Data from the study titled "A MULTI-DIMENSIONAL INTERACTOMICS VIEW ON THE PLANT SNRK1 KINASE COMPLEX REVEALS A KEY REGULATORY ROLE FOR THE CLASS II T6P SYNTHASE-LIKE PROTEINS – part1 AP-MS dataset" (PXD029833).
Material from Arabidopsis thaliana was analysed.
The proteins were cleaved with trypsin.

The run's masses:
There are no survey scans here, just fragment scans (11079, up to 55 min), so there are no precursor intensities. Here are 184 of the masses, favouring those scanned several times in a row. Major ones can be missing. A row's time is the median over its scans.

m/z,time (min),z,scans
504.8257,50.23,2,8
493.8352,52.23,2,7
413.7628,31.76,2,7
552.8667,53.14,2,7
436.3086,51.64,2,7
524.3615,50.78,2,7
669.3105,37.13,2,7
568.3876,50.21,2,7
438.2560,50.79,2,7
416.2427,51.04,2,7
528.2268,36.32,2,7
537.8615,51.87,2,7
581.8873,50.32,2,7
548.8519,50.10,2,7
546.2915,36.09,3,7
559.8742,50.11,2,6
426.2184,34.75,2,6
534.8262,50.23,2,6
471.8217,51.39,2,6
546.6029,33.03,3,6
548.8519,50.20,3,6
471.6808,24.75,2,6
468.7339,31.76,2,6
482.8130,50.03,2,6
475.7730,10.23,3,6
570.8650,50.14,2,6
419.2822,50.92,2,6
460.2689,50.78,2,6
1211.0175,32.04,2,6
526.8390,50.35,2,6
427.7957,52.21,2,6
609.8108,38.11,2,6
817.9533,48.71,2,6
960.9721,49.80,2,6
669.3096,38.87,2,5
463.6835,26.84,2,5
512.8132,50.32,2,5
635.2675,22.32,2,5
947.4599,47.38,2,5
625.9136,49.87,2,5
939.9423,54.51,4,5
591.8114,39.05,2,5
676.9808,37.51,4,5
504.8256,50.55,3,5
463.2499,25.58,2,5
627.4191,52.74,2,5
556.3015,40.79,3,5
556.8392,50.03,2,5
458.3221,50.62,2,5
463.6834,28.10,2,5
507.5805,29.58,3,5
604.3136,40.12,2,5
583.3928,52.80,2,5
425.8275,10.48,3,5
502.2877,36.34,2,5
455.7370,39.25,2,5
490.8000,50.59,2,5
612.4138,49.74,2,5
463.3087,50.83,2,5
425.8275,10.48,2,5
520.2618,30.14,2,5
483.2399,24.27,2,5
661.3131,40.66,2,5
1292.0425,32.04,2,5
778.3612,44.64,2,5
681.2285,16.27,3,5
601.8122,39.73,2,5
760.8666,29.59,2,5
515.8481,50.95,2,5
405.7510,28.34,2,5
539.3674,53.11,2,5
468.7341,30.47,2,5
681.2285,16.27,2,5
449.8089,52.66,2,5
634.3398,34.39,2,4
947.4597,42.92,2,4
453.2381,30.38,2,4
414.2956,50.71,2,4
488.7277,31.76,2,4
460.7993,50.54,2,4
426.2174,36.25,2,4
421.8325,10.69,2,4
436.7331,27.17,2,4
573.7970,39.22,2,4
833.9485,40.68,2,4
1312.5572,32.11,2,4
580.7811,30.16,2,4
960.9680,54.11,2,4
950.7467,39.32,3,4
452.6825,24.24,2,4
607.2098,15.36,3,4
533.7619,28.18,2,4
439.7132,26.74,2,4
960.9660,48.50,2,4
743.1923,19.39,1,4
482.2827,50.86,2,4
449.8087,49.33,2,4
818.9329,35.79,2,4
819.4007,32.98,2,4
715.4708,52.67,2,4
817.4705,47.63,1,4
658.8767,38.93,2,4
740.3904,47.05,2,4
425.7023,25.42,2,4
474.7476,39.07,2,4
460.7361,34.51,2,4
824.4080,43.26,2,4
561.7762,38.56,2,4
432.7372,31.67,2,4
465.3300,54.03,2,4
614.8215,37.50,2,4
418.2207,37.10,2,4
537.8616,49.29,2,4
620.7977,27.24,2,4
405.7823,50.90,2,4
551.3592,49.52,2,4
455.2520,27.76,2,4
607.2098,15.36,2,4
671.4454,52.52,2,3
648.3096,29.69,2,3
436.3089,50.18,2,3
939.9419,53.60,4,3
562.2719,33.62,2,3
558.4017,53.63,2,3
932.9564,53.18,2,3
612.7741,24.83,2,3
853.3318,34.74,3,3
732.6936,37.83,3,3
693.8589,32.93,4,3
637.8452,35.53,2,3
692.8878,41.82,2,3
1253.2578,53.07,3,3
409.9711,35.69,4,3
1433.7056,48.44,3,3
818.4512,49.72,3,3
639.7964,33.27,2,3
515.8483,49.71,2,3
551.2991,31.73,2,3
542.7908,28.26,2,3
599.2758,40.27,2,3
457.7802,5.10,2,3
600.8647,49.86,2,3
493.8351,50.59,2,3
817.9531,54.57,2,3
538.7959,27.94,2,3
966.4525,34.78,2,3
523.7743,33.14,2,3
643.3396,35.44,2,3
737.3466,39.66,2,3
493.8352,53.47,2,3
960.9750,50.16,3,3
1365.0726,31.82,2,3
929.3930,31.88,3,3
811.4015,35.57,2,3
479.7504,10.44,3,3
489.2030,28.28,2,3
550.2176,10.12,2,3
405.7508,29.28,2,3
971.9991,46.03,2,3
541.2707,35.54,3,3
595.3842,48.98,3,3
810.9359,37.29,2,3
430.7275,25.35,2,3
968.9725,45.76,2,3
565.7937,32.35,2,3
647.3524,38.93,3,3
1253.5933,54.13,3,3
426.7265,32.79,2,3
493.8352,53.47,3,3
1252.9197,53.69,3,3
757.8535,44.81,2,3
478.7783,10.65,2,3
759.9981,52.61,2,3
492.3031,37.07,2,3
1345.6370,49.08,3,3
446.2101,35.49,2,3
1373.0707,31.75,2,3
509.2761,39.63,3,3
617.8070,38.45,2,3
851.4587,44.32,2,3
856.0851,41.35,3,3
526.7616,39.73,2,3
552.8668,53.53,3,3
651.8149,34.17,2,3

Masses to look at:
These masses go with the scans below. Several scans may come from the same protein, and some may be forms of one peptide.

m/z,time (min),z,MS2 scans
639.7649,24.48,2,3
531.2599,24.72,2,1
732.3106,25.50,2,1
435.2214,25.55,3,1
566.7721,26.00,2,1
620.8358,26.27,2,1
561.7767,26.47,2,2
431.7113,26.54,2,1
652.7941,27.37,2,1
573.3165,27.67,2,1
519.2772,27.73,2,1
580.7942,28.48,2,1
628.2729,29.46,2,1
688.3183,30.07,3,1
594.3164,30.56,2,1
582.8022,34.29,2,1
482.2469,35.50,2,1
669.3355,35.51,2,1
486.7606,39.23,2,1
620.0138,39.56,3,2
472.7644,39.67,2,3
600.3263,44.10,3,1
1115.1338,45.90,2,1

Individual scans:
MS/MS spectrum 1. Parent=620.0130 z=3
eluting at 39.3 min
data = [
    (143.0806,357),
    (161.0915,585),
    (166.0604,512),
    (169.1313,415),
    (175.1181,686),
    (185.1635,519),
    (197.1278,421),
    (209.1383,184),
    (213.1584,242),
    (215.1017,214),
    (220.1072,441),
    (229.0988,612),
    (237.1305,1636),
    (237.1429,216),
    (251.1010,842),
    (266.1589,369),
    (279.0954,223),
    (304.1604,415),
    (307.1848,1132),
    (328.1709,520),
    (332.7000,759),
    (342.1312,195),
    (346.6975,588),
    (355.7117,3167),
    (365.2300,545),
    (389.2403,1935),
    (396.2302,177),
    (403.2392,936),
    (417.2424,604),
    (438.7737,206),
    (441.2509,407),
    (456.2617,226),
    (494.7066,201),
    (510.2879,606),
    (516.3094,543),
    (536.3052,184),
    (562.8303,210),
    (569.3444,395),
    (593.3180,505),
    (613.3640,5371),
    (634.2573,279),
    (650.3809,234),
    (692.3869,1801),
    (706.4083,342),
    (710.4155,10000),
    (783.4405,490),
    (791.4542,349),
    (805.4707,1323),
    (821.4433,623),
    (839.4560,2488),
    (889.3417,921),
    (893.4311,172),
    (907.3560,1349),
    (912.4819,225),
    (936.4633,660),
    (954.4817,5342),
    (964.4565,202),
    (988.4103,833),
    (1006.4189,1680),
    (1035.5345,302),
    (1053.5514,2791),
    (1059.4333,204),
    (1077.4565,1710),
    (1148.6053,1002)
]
Annotation:
* 175.1181 = y1 +R
* 304.1604 = y2 +E
* 417.2424 = y3 +I
* 516.3094 = y4 +V
* 613.3640 = y5 +P
* 307.1848 = y5++
* 710.4155 = y6 +P
* 355.7117 = y6++
* 839.4560 = y7 +E
* 954.4817 = y8 +D
* 1053.5514 = y9 +V
* 237.1305 = b2 +VH
* 365.2300 = b3 +K
* 593.3180 = b5 +PM
* 692.3869 = b6 +V
* 346.6975 = b6++
* 805.4707 = b7 +I
* 403.2392 = b7++
* 510.2879 = b9++ +VD
* 1148.6053 = b10 +E
* 821.4433 = y7-H2O
* 1035.5345 = y9-H2O
* 209.1383 = a2
* 169.1313 = int(PV-CO)
* 185.1635 = int(VI-CO)
* 197.1278 = int(PV)
* 213.1584 = int(VI)
* 215.1017 = int(VD)
* 229.0988 = int(PM)
* 266.1589 = int(HK)
* 441.2509 = int(PMVI)
* 456.2617 = int(KPMV)
* 536.3052 = int(PPVIE)
Peptide: VHKPMVIVDEPPVIER (secure)
From: FLZ-type domain-containing protein (AN1_LOCUS6536, A0A654EP14)

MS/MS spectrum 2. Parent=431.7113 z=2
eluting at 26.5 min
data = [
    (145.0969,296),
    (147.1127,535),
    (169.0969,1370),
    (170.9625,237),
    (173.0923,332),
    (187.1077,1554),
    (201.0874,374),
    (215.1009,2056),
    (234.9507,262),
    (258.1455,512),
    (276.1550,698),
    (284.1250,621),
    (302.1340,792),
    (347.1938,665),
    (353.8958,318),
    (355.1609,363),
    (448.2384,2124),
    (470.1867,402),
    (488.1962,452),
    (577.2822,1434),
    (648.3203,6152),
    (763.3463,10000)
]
Annotation:
* 147.1127 = y1 +K
* 276.1550 = y2 +E
* 347.1938 = y3 +A
* 763.3463 = y7
* 258.1455 = y2-H2O
* 284.1250 = int(TAE-H2O)
* 302.1340 = int(TAE)
Peptide: VTAEDAEK (favoured)
From: hypothetical protein (AT9943_LOCUS12205, A0A7G2EQ46), if the peptide is right

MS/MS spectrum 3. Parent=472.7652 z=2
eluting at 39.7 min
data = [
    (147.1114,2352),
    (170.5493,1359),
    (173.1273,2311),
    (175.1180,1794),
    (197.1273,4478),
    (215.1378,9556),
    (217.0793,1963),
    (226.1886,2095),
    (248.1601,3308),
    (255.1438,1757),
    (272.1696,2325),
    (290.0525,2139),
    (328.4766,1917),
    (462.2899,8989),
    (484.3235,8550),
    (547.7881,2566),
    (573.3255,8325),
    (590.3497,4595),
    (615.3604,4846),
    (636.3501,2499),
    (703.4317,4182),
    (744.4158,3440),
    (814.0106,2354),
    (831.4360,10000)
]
Annotation:
* 175.1180 = y1 +R
* 272.1696 = y2 +P
* 484.3235 = y4 +LV
* 615.3604 = y5 +M
* 744.4158 = y6 +E
* 831.4360 = y7 +S
* 255.1438 = y2-NH3
* 173.1273 = a2
Peptide: LSEMLVPR (probable)
From: FLZ-type domain-containing protein (AN1_LOCUS6536, A0A654EP14)

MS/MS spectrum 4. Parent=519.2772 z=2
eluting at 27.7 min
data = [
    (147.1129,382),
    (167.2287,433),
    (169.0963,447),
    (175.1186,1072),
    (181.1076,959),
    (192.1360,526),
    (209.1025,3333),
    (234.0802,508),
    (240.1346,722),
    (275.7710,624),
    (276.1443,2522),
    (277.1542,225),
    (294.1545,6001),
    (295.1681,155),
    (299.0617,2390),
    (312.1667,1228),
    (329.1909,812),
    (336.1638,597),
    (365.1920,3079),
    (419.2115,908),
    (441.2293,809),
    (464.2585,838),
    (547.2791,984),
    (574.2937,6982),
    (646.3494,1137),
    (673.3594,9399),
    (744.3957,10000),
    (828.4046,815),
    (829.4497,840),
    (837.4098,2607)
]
Annotation:
* 175.1186 = y1 +R
* 329.1909 = y3 +PG
* 574.2937 = y6 +SGT
* 673.3594 = y7 +V
* 744.3957 = y8 +A
* 441.2293 = y9++ +H
* 294.1545 = b3 +GVH
* 365.1920 = b4 +A
* 464.2585 = b5 +V
* 312.1667 = y3-NH3
* 276.1443 = b3-H2O
* 181.1076 = int(HA-CO)
* 209.1025 = int(HA)
Peptide: GVHAVSGTPGR (secure)
From: DEAD-box ATP-dependent RNA helicase 34 (RH34, Q9C8J1)

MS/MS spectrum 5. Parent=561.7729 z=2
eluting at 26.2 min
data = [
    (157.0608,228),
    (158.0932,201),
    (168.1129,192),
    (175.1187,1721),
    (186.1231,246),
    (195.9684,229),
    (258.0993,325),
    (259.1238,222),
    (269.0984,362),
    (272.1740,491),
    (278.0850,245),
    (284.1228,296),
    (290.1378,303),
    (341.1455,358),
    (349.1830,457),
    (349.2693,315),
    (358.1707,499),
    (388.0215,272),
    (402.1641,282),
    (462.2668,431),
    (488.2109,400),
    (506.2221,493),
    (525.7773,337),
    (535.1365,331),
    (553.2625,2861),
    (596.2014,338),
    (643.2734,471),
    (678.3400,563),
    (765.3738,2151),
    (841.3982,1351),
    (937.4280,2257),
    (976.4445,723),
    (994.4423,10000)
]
Annotation:
* 175.1187 = y1 +R
* 349.1830 = y3 +SS
* 462.2668 = y4 +I
* 678.3400 = y6 +SE
* 765.3738 = y7 +S
* 937.4280 = y9 +GD
* 994.4423 = y10 +G
* 186.1231 = b2 +KG
* 358.1707 = b4 +GD
* 158.0932 = y1-NH3
* 168.1129 = b2-H2O
* 341.1455 = b4-NH3
* 643.2734 = b7-H2O
* 553.2625 = p-NH3++
Peptide: KGGDSSEISSR (secure)
From: Tr-type G domain-containing protein (AXX17_At5g10290, A0A178UR52)

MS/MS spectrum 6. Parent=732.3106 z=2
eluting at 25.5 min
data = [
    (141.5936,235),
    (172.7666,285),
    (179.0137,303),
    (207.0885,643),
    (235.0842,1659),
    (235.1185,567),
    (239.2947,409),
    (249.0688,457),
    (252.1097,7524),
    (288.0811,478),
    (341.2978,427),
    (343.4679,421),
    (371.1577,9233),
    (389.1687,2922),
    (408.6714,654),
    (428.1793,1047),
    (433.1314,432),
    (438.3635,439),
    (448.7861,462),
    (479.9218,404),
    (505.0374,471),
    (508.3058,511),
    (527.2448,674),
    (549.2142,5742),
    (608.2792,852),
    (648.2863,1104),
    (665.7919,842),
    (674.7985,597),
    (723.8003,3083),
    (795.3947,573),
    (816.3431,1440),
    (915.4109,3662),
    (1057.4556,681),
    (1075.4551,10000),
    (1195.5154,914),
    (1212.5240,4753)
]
Annotation:
* 249.0688 = y2 +DD
* 549.2142 = y5 +KGD
* 648.2863 = y6 +V
* 1075.4551 = y10
* 1212.5240 = y11 +H
* 252.1097 = b2 +HN
* 389.1687 = b3 +H
* 816.3431 = b7
* 408.6714 = b7++
* 915.4109 = b8 +V
* 608.2792 = b11++ +KGD
* 665.7919 = b12++ +D
* 1057.4556 = y10-H2O
* 235.0842 = b2-NH3
* 371.1577 = b3-H2O
* 723.8003 = p-NH3++
* 235.1185 = int(HP)
* 288.0811 = int(GDD)
* 428.1793 = int(PSNE)
* 527.2448 = int(PSNEV)
Peptide: HNHPSNEVKGDDD (secure)
From: DNA ligase 1 (LIG1, Q42572)

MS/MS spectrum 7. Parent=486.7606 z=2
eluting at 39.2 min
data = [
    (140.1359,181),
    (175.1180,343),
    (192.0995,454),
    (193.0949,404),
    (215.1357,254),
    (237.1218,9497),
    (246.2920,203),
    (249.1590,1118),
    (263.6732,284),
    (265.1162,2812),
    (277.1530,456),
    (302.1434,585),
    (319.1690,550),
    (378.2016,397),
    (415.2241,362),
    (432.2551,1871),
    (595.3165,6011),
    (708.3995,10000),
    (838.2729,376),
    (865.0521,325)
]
Annotation:
* 175.1180 = y1 +R
* 319.1690 = y3 +SG
* 432.2551 = y4 +L
* 595.3165 = y5 +Y
* 708.3995 = y6 +L
* 265.1162 = b2 +TY
* 378.2016 = b3 +L
* 302.1434 = y3-NH3
* 415.2241 = y4-NH3
* 237.1218 = a2
* 249.1590 = int(YL-CO)
* 277.1530 = int(YL)
Peptide: TYLYLSGR (secure)
From: Stearoyl-[acyl-carrier-protein] 9-desaturase 6, chloroplastic (S-ACP-DES6, Q84VY3)

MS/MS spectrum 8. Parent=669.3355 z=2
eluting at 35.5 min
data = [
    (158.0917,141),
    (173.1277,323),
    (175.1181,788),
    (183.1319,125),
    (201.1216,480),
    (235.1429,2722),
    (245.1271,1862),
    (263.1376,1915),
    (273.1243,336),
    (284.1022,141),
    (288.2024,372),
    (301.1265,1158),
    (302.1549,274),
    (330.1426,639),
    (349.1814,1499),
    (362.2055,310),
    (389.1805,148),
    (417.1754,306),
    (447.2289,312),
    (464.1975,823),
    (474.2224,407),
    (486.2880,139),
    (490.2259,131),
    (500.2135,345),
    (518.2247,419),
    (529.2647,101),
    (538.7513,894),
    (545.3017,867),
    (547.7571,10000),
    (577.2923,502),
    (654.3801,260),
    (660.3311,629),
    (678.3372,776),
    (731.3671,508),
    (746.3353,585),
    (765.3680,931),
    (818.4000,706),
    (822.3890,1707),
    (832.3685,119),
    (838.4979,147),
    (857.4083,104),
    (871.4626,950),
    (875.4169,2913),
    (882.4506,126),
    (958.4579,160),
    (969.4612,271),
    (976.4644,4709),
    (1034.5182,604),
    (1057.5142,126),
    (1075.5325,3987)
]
Annotation:
* 175.1181 = y1 +R
* 288.2024 = y2 +L
* 545.3017 = y4 +QE
* 660.3311 = y5 +D
* 731.3671 = y6 +A
* 818.4000 = y7 +S
* 875.4169 = y8 +G
* 976.4644 = y9 +T
* 1075.5325 = y10 +V
* 263.1376 = b2 +YV
* 362.2055 = b3 +V
* 678.3372 = b7
* 158.0917 = y1-NH3
* 857.4083 = y8-H2O
* 958.4579 = y9-H2O
* 1057.5142 = y10-H2O
* 529.2647 = y10-H2O++
* 245.1271 = b2-H2O
* 235.1429 = a2
* 173.1277 = int(VT-CO)
* 201.1216 = int(VT)
Peptide: YVVTGSADQELR (secure)
From: Small-subunit processome Utp12 domain-containing protein (At3g21540, A0A654FBA3)

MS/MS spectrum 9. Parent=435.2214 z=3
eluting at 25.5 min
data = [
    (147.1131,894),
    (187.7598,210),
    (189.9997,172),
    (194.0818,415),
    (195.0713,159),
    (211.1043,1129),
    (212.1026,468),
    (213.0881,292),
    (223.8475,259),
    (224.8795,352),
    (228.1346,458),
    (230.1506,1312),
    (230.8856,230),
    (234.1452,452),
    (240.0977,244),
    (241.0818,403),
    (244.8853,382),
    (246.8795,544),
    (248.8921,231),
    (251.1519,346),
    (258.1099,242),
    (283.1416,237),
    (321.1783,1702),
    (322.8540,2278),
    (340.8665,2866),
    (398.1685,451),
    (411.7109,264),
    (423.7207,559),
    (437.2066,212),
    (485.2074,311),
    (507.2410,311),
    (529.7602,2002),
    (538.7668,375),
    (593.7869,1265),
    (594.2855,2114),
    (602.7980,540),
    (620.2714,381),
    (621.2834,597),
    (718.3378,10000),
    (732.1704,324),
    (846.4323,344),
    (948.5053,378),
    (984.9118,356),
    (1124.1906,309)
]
Annotation:
* 147.1131 = y1 +K
* 234.1452 = y2 +S
* 321.1783 = y3 +S
* 507.2410 = y5 +AD
* 621.2834 = y6 +N
* 718.3378 = y7 +P
* 846.4323 = y8 +K
* 423.7207 = y8++
* 538.7668 = y10++ +ET
* 602.7980 = y11++ +Q
* 228.1346 = b2 +VQ
* 529.7602 = y10-H2O++
* 593.7869 = y11-H2O++
* 594.2855 = y11-NH3++
* 212.1026 = int(PN)
* 230.1506 = int(TK)
* 240.0977 = int(QE-H2O)
* 258.1099 = int(QE)
* 283.1416 = int(PNA)
* 398.1685 = int(PNAD)
Peptide: VQETKPNADSSK (secure)
From: Transcription factor 25 (At2g46900, A0A178VSX5)

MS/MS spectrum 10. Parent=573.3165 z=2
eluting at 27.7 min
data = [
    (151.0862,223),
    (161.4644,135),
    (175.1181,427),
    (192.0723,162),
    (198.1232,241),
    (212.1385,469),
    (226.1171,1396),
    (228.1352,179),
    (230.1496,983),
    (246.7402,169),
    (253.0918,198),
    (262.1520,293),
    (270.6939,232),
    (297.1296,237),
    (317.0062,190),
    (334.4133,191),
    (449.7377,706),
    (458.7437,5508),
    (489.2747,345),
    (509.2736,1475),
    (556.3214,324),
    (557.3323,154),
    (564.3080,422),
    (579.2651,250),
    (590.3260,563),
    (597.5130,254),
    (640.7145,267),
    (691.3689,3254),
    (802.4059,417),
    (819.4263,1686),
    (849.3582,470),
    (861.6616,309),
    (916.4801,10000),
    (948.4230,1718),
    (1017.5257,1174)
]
Annotation:
* 175.1181 = y1 +R
* 262.1520 = y2 +S
* 489.2747 = y4 +NL
* 590.3260 = y5 +T
* 691.3689 = y6 +T
* 819.4263 = y7 +Q
* 916.4801 = y8 +P
* 458.7437 = y8++
* 1017.5257 = y9 +T
* 509.2736 = y9++
* 230.1496 = b2 +KT
* 802.4059 = y7-NH3
* 449.7377 = y8-H2O++
* 212.1385 = b2-H2O
* 564.3080 = p-H2O++
* 198.1232 = int(PQ-CO)
* 226.1171 = int(PQ)
* 228.1352 = int(NL)
Peptide: KTPQTTNLSR (secure)
From: DNA ligase 1 (LIG1, Q42572)

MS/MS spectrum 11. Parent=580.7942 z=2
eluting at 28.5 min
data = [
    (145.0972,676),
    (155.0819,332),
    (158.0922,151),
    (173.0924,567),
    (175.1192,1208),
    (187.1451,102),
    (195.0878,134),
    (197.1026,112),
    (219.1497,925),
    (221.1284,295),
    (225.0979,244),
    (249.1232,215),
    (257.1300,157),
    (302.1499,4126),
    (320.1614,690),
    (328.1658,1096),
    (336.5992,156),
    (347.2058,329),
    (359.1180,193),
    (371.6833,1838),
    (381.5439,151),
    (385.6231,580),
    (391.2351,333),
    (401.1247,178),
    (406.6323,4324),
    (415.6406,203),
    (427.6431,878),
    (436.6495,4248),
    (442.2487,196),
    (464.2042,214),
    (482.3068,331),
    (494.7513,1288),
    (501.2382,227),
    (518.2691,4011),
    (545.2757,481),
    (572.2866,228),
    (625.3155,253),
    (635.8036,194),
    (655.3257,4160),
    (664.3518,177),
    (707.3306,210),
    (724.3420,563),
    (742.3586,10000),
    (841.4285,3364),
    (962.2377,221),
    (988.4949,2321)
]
Annotation:
* 175.1192 = y1 +R
* 347.2058 = y3 +TA
* 518.2691 = y5 +GN
* 655.3257 = y6 +H
* 328.1658 = y6++
* 742.3586 = y7 +S
* 371.6833 = y7++
* 841.4285 = y8 +V
* 988.4949 = y9 +F
* 494.7513 = y9++
* 545.2757 = y10++ +T
* 173.0924 = b2 +AT
* 320.1614 = b3 +F
* 158.0922 = y1-NH3
* 501.2382 = y5-NH3
* 724.3420 = y7-H2O
* 155.0819 = b2-H2O
* 302.1499 = b3-H2O
* 625.3155 = b6-H2O
* 145.0972 = a2
* 572.2866 = p-NH3++
* 195.0878 = int(HG)
* 197.1026 = int(SH-CO)
* 221.1284 = int(TF-CO)
* 225.0979 = int(SH)
* 249.1232 = int(TF)
Peptide: ATFVSHGNTAR (secure)
From: Stearoyl-[acyl-carrier-protein] 9-desaturase 6, chloroplastic (S-ACP-DES6, Q84VY3)

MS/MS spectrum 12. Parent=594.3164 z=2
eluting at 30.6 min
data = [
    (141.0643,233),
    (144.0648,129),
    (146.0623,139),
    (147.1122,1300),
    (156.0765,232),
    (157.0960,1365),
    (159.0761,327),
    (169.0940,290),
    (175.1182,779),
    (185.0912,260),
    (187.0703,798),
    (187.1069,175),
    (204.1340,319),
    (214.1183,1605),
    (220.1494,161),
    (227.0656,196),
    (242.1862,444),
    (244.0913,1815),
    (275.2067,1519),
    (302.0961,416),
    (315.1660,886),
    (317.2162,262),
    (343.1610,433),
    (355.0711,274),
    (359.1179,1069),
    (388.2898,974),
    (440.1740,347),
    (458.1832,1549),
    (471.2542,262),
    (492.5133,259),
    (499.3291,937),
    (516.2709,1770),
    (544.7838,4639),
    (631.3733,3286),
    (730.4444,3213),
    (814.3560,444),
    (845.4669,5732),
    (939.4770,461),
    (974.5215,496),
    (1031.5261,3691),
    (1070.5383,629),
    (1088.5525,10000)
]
Annotation:
* 147.1122 = y1 +K
* 275.2067 = y2 +K
* 388.2898 = y3 +L
* 631.3733 = y5 +DQ
* 730.4444 = y6 +V
* 845.4669 = y7 +D
* 974.5215 = y8 +E
* 1031.5261 = y9 +G
* 516.2709 = y9++
* 1088.5525 = y10 +G
* 544.7838 = y10++
* 157.0960 = b2 +VG
* 214.1183 = b3 +G
* 343.1610 = b4 +E
* 458.1832 = b5 +D
* 499.3291 = y4-NH3
* 1070.5383 = y10-H2O
* 440.1740 = b5-H2O
* 315.1660 = a4
* 159.0761 = int(GE-CO)
* 187.0703 = int(GE)
* 242.1862 = int(LK)
* 244.0913 = int(DQ)
* 302.0961 = int(GED)
* 359.1179 = int(GGED)
Peptide: VGGEDVDQLKK (secure)
From: Glycine-rich RNA-binding protein RZ1B (RZ1B, O22703)

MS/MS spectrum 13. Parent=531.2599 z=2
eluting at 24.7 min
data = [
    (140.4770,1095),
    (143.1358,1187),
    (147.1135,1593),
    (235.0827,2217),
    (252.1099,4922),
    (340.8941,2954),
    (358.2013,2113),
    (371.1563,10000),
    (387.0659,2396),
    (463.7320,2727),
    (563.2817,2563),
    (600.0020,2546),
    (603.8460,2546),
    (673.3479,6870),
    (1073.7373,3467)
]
Relative to scan 6, the neutral mass is about 402.10 Da lighter. The peaks in common include that scan's b2. Moved by the same mass: scan 6's y5 to 147.1135 (y1 here), y10 to 673.3479 (y6 here).
Annotation:
* 147.1135 = y1 +K
* 673.3479 = y6
* 252.1099 = b2 +HN
* 358.2013 = y3-NH3
* 235.0827 = b2-NH3
* 371.1563 = b3-H2O
Peptide: HNHPSNEVK (probable)
From: DNA ligase 1 (LIG1, Q42572)

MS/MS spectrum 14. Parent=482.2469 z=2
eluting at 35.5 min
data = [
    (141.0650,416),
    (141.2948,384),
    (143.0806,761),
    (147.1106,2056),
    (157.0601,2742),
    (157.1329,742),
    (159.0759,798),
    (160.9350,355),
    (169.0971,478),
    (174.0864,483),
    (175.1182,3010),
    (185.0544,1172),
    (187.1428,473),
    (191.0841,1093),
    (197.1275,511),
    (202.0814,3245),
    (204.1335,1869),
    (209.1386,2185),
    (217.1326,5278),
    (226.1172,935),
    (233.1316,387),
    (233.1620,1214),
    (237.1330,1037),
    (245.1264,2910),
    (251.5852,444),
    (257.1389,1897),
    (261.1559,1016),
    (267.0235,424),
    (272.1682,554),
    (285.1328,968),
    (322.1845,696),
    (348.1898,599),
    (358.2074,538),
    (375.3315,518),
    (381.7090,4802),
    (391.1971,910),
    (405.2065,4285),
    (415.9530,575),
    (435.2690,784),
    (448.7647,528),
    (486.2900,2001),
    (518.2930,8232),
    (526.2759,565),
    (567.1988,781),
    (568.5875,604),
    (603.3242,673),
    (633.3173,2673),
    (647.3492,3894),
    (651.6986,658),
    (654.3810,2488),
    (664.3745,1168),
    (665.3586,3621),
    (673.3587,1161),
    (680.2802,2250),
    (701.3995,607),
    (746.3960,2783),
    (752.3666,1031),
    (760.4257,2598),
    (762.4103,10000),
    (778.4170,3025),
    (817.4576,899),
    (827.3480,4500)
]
Annotation:
* 147.1106 = y1 +K
* 261.1559 = y2 +N
* 348.1898 = y3 +S
* 405.2065 = y4 +G
* 518.2930 = y5 +L
* 665.3586 = y6 +F
* 762.4103 = y7 +P
* 381.7090 = y7++
* 202.0814 = b2 +SN
* 647.3492 = y6-H2O
* 185.0544 = b2-NH3
* 174.0864 = a2
Peptide: SNPFLGSNK (secure)
From: Large ribosomal subunit protein uL5m (RPL5, P42793)

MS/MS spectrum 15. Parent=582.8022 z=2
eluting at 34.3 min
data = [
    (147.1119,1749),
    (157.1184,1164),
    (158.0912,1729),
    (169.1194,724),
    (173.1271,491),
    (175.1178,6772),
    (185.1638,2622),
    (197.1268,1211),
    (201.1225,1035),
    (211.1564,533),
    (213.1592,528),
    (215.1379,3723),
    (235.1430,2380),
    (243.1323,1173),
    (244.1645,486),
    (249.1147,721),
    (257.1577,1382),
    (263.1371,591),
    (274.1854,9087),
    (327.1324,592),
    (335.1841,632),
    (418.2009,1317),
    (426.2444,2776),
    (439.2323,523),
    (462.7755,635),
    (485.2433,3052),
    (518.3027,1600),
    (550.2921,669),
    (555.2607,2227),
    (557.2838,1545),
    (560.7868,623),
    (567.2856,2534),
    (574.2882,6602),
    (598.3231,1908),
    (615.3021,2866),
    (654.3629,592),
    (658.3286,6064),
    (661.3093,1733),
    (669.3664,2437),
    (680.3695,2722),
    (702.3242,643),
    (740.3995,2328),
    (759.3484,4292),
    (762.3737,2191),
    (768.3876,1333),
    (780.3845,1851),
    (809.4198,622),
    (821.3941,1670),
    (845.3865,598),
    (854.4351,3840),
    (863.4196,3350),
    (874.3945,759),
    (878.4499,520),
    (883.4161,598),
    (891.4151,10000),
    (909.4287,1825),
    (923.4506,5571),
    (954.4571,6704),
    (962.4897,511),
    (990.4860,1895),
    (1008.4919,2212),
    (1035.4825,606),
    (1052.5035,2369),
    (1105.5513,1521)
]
Annotation:
* 175.1178 = y1 +R
* 274.1854 = y2 +V
* 550.2921 = y4 +FE
* 780.3845 = y6 +TE
* 909.4287 = y7 +E
* 1008.4919 = y8 +V
* 615.3021 = b5
* 762.3737 = b6 +F
* 891.4151 = b7 +E
* 990.4860 = b8 +V
* 158.0912 = y1-NH3
* 257.1577 = y2-NH3
* 874.3945 = b7-NH3
* 863.4196 = a7
* 962.4897 = a8
* 574.2882 = p-NH3++
Peptide: RVETEFEVR (secure)
From: Protein ORGANELLE TRANSCRIPT PROCESSING 51 (AXX17_At2g10950, A0A178VNK6)

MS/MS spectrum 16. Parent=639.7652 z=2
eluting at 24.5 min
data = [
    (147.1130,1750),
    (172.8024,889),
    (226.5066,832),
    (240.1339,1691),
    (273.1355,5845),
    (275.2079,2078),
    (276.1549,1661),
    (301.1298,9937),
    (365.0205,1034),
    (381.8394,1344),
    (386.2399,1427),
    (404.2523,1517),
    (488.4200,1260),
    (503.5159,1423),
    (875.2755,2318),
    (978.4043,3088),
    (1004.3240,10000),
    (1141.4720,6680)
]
Annotation:
* 147.1130 = y1 +K
* 275.2079 = y2 +K
* 404.2523 = y3 +E
* 978.4043 = y8
* 1141.4720 = y9 +Y
* 301.1298 = b2 +HY
* 875.2755 = b7
* 1004.3240 = b8 +E
* 386.2399 = y3-H2O
* 273.1355 = a2
Peptide: HYNDDDDEKK (uncertain); or HYDNDDDEKK (outside chance)
The evidence is split between these peptides.
From: Uncharacterized protein (AXX17_At3g31880, A0A178VBF3), if the peptide is right

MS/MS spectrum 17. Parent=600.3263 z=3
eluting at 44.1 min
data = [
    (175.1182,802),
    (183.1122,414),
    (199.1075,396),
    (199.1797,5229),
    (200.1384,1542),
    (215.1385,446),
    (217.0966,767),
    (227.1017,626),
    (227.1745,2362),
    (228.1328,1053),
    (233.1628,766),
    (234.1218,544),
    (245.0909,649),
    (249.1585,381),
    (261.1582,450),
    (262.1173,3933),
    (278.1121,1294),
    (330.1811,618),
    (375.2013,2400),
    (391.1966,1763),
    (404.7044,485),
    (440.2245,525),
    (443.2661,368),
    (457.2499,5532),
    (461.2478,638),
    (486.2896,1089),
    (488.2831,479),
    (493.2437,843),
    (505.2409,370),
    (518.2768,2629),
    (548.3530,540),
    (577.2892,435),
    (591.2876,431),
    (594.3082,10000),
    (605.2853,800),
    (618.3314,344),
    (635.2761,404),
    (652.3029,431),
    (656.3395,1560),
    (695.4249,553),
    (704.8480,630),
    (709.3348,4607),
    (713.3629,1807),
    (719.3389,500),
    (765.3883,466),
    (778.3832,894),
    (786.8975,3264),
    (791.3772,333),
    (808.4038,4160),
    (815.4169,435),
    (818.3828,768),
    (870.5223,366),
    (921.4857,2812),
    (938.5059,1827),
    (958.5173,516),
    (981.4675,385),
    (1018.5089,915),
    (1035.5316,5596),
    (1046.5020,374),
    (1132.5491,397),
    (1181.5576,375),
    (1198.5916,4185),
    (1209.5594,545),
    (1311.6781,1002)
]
Annotation:
* 175.1182 = y1 +R
* 457.2499 = y4 +PNA
* 594.3082 = y5 +H
* 709.3348 = y6 +D
* 808.4038 = y7 +V
* 404.7044 = y7++
* 921.4857 = y8 +L
* 461.2478 = y8++
* 1035.5316 = y9 +N
* 1198.5916 = y10 +Y
* 1311.6781 = y11 +L
* 656.3395 = y11++
* 713.3629 = y12++ +N
* 786.8975 = y13++ +F
* 227.1745 = b2 +IL
* 488.2831 = b4 +FN
* 440.2245 = y4-NH3
* 791.3772 = y7-NH3
* 1018.5089 = y9-NH3
* 1181.5576 = y10-NH3
* 591.2876 = y10-NH3++
* 704.8480 = y12-NH3++
* 778.3832 = y13-NH3++
* 199.1797 = a2
* 200.1384 = int(NL-CO)
* 228.1328 = int(NL)
* 233.1628 = int(LF-CO)
* 234.1218 = int(FN-CO)
* 261.1582 = int(LF)
* 262.1173 = int(FN)
* 278.1121 = int(YN)
* 375.2013 = int(LFN)
* 391.1966 = int(NLY)
* 505.2409 = int(NLYN)
Peptide: ILFNLYNLVDHPNAR (secure)
From: Eukaryotic translation initiation factor 3 subunit M (C24_LOCUS22223, A0A5S9Y4P9)

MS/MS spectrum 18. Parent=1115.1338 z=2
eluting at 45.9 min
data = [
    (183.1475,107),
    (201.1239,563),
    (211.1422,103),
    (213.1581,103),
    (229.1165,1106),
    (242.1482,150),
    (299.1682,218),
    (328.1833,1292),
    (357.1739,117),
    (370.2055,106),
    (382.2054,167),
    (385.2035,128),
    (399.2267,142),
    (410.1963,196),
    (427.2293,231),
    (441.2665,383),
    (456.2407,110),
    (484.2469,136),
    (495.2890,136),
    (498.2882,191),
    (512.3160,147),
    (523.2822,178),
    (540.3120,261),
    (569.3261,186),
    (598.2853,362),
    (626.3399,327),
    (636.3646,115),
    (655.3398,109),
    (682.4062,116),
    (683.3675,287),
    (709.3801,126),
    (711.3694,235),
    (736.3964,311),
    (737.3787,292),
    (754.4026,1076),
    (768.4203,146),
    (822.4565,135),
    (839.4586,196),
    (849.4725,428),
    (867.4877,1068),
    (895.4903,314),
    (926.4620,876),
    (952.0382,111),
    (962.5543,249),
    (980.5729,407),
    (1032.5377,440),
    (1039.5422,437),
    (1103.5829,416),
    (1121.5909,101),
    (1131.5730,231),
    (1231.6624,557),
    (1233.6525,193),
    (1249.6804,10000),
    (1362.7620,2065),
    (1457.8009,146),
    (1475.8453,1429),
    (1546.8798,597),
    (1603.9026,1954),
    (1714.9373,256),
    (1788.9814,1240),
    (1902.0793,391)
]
Annotation:
* 484.2469 = y4
* 598.2853 = y5 +N
* 711.3694 = y6 +L
* 926.4620 = y8 +SQ
* 1039.5422 = y9 +L
* 1249.6804 = y11 +PL
* 1362.7620 = y12 +I
* 1475.8453 = y13 +L
* 1546.8798 = y14 +A
* 1603.9026 = y15 +G
* 1788.9814 = y17 +GQ
* 1902.0793 = y18 +L
* 229.1165 = b2 +DL
* 328.1833 = b3 +V
* 441.2665 = b4 +L
* 498.2882 = b5 +G
* 626.3399 = b6 +Q
* 683.3675 = b7 +G
* 754.4026 = b8 +A
* 867.4877 = b9 +L
* 980.5729 = b10 +I
* 1231.6624 = y11-H2O
* 1714.9373 = y16-NH3
* 736.3964 = b8-H2O
* 737.3787 = b8-NH3
* 849.4725 = b9-H2O
* 962.5543 = b10-H2O
* 201.1239 = a2
* 183.1475 = int(IP-CO)
* 211.1422 = int(IP)
* 213.1581 = int(LV)
* 242.1482 = int(QL)
* 299.1682 = int(LGQ)
* 357.1739 = int(LNE)
* 370.2055 = int(QGAL)
Peptide: DLVLGQGALIPLLSQLNEHAK (secure)
From: Importin subunit alpha-2 (IMPA2, F4JL11)

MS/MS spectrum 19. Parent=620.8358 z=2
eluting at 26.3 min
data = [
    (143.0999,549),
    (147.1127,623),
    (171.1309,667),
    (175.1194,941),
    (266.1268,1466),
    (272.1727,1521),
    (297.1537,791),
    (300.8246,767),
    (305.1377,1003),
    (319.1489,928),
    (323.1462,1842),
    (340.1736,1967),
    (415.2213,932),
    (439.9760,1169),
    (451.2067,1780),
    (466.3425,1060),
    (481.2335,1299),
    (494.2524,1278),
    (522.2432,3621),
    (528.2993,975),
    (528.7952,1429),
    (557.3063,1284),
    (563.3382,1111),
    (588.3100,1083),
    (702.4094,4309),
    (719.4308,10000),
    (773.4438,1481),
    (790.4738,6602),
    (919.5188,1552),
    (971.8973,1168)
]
Annotation:
* 175.1194 = y1 +R
* 272.1727 = y2 +P
* 719.4308 = y6
* 790.4738 = y7 +A
* 528.2993 = y9++ +HQ
* 323.1462 = b3 +GQH
* 451.2067 = b4 +Q
* 522.2432 = b5 +A
* 702.4094 = y6-NH3
* 773.4438 = y7-NH3
* 305.1377 = b3-H2O
* 494.2524 = a5
* 266.1268 = int(QH)
Peptide: GQHQAPPPRPR (secure)
From: Transcription factor 25 (At2g46900, A0A178VSX5)

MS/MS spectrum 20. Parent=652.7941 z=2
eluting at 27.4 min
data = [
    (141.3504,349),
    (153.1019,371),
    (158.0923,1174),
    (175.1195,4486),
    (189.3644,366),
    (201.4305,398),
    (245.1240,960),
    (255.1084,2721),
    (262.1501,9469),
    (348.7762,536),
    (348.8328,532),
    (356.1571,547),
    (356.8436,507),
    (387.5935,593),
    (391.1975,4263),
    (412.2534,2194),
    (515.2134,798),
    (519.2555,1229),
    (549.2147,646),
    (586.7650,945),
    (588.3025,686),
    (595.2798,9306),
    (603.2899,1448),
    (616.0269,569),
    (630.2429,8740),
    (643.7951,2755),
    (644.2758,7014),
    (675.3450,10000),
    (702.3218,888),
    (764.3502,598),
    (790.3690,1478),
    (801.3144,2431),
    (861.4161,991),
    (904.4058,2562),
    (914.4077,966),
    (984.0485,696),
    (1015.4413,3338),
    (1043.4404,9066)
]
Annotation:
* 175.1195 = y1 +R
* 262.1501 = y2 +S
* 391.1975 = y3 +E
* 675.3450 = y6 +GNL
* 790.3690 = y7 +D
* 904.4058 = y8 +N
* 595.2798 = y10++ +RE
* 515.2134 = b4
* 630.2429 = b5 +D
* 801.3144 = b7 +GN
* 914.4077 = b8 +L
* 1043.4404 = b9 +E
* 158.0923 = y1-NH3
* 245.1240 = y2-NH3
* 1015.4413 = y9-H2O
* 586.7650 = y10-NH3++
* 255.1084 = b2-NH3
* 643.7951 = p-H2O++
* 644.2758 = p-NH3++
Peptide: DRENDGNLESR (secure)
From: Glycine-rich RNA-binding protein RZ1B (RZ1B, O22703)

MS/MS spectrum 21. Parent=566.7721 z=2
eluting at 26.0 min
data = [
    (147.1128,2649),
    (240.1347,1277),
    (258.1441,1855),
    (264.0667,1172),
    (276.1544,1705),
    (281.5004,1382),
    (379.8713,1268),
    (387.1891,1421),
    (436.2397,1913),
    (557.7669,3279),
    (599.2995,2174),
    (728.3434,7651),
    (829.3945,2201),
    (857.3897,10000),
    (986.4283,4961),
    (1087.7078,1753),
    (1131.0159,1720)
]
Annotation:
* 147.1128 = y1 +K
* 276.1544 = y2 +E
* 436.2397 = b4
* 599.2995 = b5 +Y
* 728.3434 = b6 +E
* 857.3897 = b7 +E
* 986.4283 = b8 +E
* 258.1441 = y2-H2O
* 387.1891 = y3-H2O
* 829.3945 = a7
* 557.7669 = p-H2O++
Peptide: RHAAYEEEK (secure)
From: Small-subunit processome Utp12 domain-containing protein (At3g21540, A0A654FBA3)

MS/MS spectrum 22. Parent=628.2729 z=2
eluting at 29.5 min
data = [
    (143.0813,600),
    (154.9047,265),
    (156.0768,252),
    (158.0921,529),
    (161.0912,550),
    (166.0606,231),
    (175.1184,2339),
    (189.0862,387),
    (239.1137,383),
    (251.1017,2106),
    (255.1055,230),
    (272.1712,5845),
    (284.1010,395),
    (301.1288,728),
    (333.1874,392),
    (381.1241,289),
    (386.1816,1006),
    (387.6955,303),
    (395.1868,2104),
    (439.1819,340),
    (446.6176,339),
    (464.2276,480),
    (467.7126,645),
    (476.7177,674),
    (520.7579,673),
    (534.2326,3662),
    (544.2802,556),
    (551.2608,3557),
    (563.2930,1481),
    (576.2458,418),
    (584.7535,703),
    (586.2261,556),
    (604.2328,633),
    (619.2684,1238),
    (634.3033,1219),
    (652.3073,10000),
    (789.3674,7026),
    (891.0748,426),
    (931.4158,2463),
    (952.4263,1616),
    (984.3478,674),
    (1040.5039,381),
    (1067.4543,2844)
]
Annotation: none
Peptide: not identified

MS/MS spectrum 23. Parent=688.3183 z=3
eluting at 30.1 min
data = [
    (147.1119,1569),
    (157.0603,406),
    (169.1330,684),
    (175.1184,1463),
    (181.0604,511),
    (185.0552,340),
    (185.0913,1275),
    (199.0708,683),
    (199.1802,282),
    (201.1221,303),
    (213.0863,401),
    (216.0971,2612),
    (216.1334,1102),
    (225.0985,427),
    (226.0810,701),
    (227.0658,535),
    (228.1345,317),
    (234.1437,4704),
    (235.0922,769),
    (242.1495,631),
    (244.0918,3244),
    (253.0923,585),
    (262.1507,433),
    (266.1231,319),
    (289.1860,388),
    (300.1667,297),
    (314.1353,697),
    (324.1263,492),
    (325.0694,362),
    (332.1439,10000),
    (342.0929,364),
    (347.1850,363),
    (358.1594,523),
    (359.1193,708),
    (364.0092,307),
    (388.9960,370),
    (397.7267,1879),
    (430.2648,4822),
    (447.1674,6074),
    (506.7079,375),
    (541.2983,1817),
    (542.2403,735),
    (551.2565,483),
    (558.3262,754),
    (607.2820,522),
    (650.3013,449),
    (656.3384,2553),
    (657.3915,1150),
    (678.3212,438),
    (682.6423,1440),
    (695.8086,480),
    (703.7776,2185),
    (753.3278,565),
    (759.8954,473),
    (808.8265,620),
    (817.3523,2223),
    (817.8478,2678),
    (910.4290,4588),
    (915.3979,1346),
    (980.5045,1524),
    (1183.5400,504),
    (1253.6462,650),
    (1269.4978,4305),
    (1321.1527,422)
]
Annotation:
* 147.1119 = y1 +K
* 234.1437 = y2 +S
* 430.2648 = y4 +PV
* 558.3262 = y5 +Q
* 657.3915 = y6 +V
* 397.7267 = y7++ +H
* 980.5045 = y9 +AD
* 1253.6462 = y12 +SSV
* 759.8954 = y14++ +HQ
* 910.4290 = y17++ +DAD
* 650.3013 = y18+++ +E
* 244.0918 = b2 +NE
* 359.1193 = b3 +D
* 1269.4978 = b12
* 703.7776 = b13++ +H
* 753.3278 = b14++ +V
* 817.3523 = b15++ +Q
* 915.3979 = b17++ +PV
* 216.1334 = y2-H2O
* 541.2983 = y5-NH3
* 226.0810 = b2-H2O
* 227.0658 = b2-NH3
* 342.0929 = b3-NH3
* 808.8265 = b15-NH3++
* 216.0971 = a2
* 682.6423 = p-NH3+++
* 225.0985 = int(DH-CO)
* 228.1345 = int(VQ)
* 253.0923 = int(DH)
* 266.1231 = int(HQ)
* 817.8478 = b15++ M+1
Peptide: NEDADHQSSVADHVQPVSK (secure)
From: Transcription factor 25 (At2g46900, A0A178VSX5)

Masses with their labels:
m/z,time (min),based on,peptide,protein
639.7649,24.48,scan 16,HYNDDDDEKK (only a guess),"Uncharacterized protein (A0A178VBF3), if the peptide is right"
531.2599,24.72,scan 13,HNHPSNEVK,LIG1
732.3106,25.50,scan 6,HNHPSNEVKGDDD,LIG1
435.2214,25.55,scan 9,VQETKPNADSSK,Transcription factor 25 (A0A178VSX5)
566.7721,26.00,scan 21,RHAAYEEEK,Small-subunit processome Utp12 domain-containing protein (A0A654FBA3)
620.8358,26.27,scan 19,GQHQAPPPRPR,Transcription factor 25 (A0A178VSX5)
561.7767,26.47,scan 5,KGGDSSEISSR,Tr-type G domain-containing protein (A0A178UR52)
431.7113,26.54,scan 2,VTAEDAEK (uncertain),"hypothetical protein (A0A7G2EQ46), if the peptide is right"
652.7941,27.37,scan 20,DRENDGNLESR,RZ1B
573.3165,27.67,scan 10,KTPQTTNLSR,LIG1
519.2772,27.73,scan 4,GVHAVSGTPGR,RH34
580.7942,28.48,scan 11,ATFVSHGNTAR,S-ACP-DES6
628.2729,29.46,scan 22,unknown,-
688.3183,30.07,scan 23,NEDADHQSSVADHVQPVSK,Transcription factor 25 (A0A178VSX5)
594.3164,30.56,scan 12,VGGEDVDQLKK,RZ1B
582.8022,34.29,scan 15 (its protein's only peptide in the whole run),RVETEFEVR,Protein ORGANELLE TRANSCRIPT PROCESSING 51 (A0A178VNK6) (rests on one peptide)
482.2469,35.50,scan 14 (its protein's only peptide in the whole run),SNPFLGSNK,RPL5 (rests on one peptide)
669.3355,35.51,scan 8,YVVTGSADQELR,Small-subunit processome Utp12 domain-containing protein (A0A654FBA3)
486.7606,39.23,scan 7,TYLYLSGR,S-ACP-DES6
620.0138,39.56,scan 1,VHKPMVIVDEPPVIER,FLZ-type domain-containing protein (A0A654EP14)
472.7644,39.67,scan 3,LSEMLVPR,FLZ-type domain-containing protein (A0A654EP14)
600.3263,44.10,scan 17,ILFNLYNLVDHPNAR,Eukaryotic translation initiation factor 3 subunit M (A0A5S9Y4P9)
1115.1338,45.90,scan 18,DLVLGQGALIPLLSQLNEHAK,IMPA2

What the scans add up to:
- Scans 1 and 3: 2 peptides of FLZ-type domain-containing protein (AN1_LOCUS6536, A0A654EP14). These scans cover residues 14-21 and 126-141 of its 222 residues.
- Scans 6, 10 and 13: 3 peptides of DNA ligase 1 (LIG1, Q42572). These scans cover residues 70-79 and 778-790 of its 790 residues.
- Scans 7 and 11: 2 peptides of Stearoyl-[acyl-carrier-protein] 9-desaturase 6, chloroplastic (S-ACP-DES6, Q84VY3). These scans cover residues 177-184 and 223-233 of its 391 residues.
- Scans 8 and 21: 2 peptides of Small-subunit processome Utp12 domain-containing protein (At3g21540, A0A654FBA3). These scans cover residues 204-215 and 768-776 of its 955 residues.
- Scans 9, 19 and 23: 3 peptides of Transcription factor 25 (At2g46900, A0A178VSX5). These scans cover residues 65-83, 126-137 and 577-587 of its 627 residues.
- Scans 12 and 20: 2 peptides of Glycine-rich RNA-binding protein RZ1B (RZ1B, O22703). These scans cover residues 3-13 and 92-102 of its 292 residues.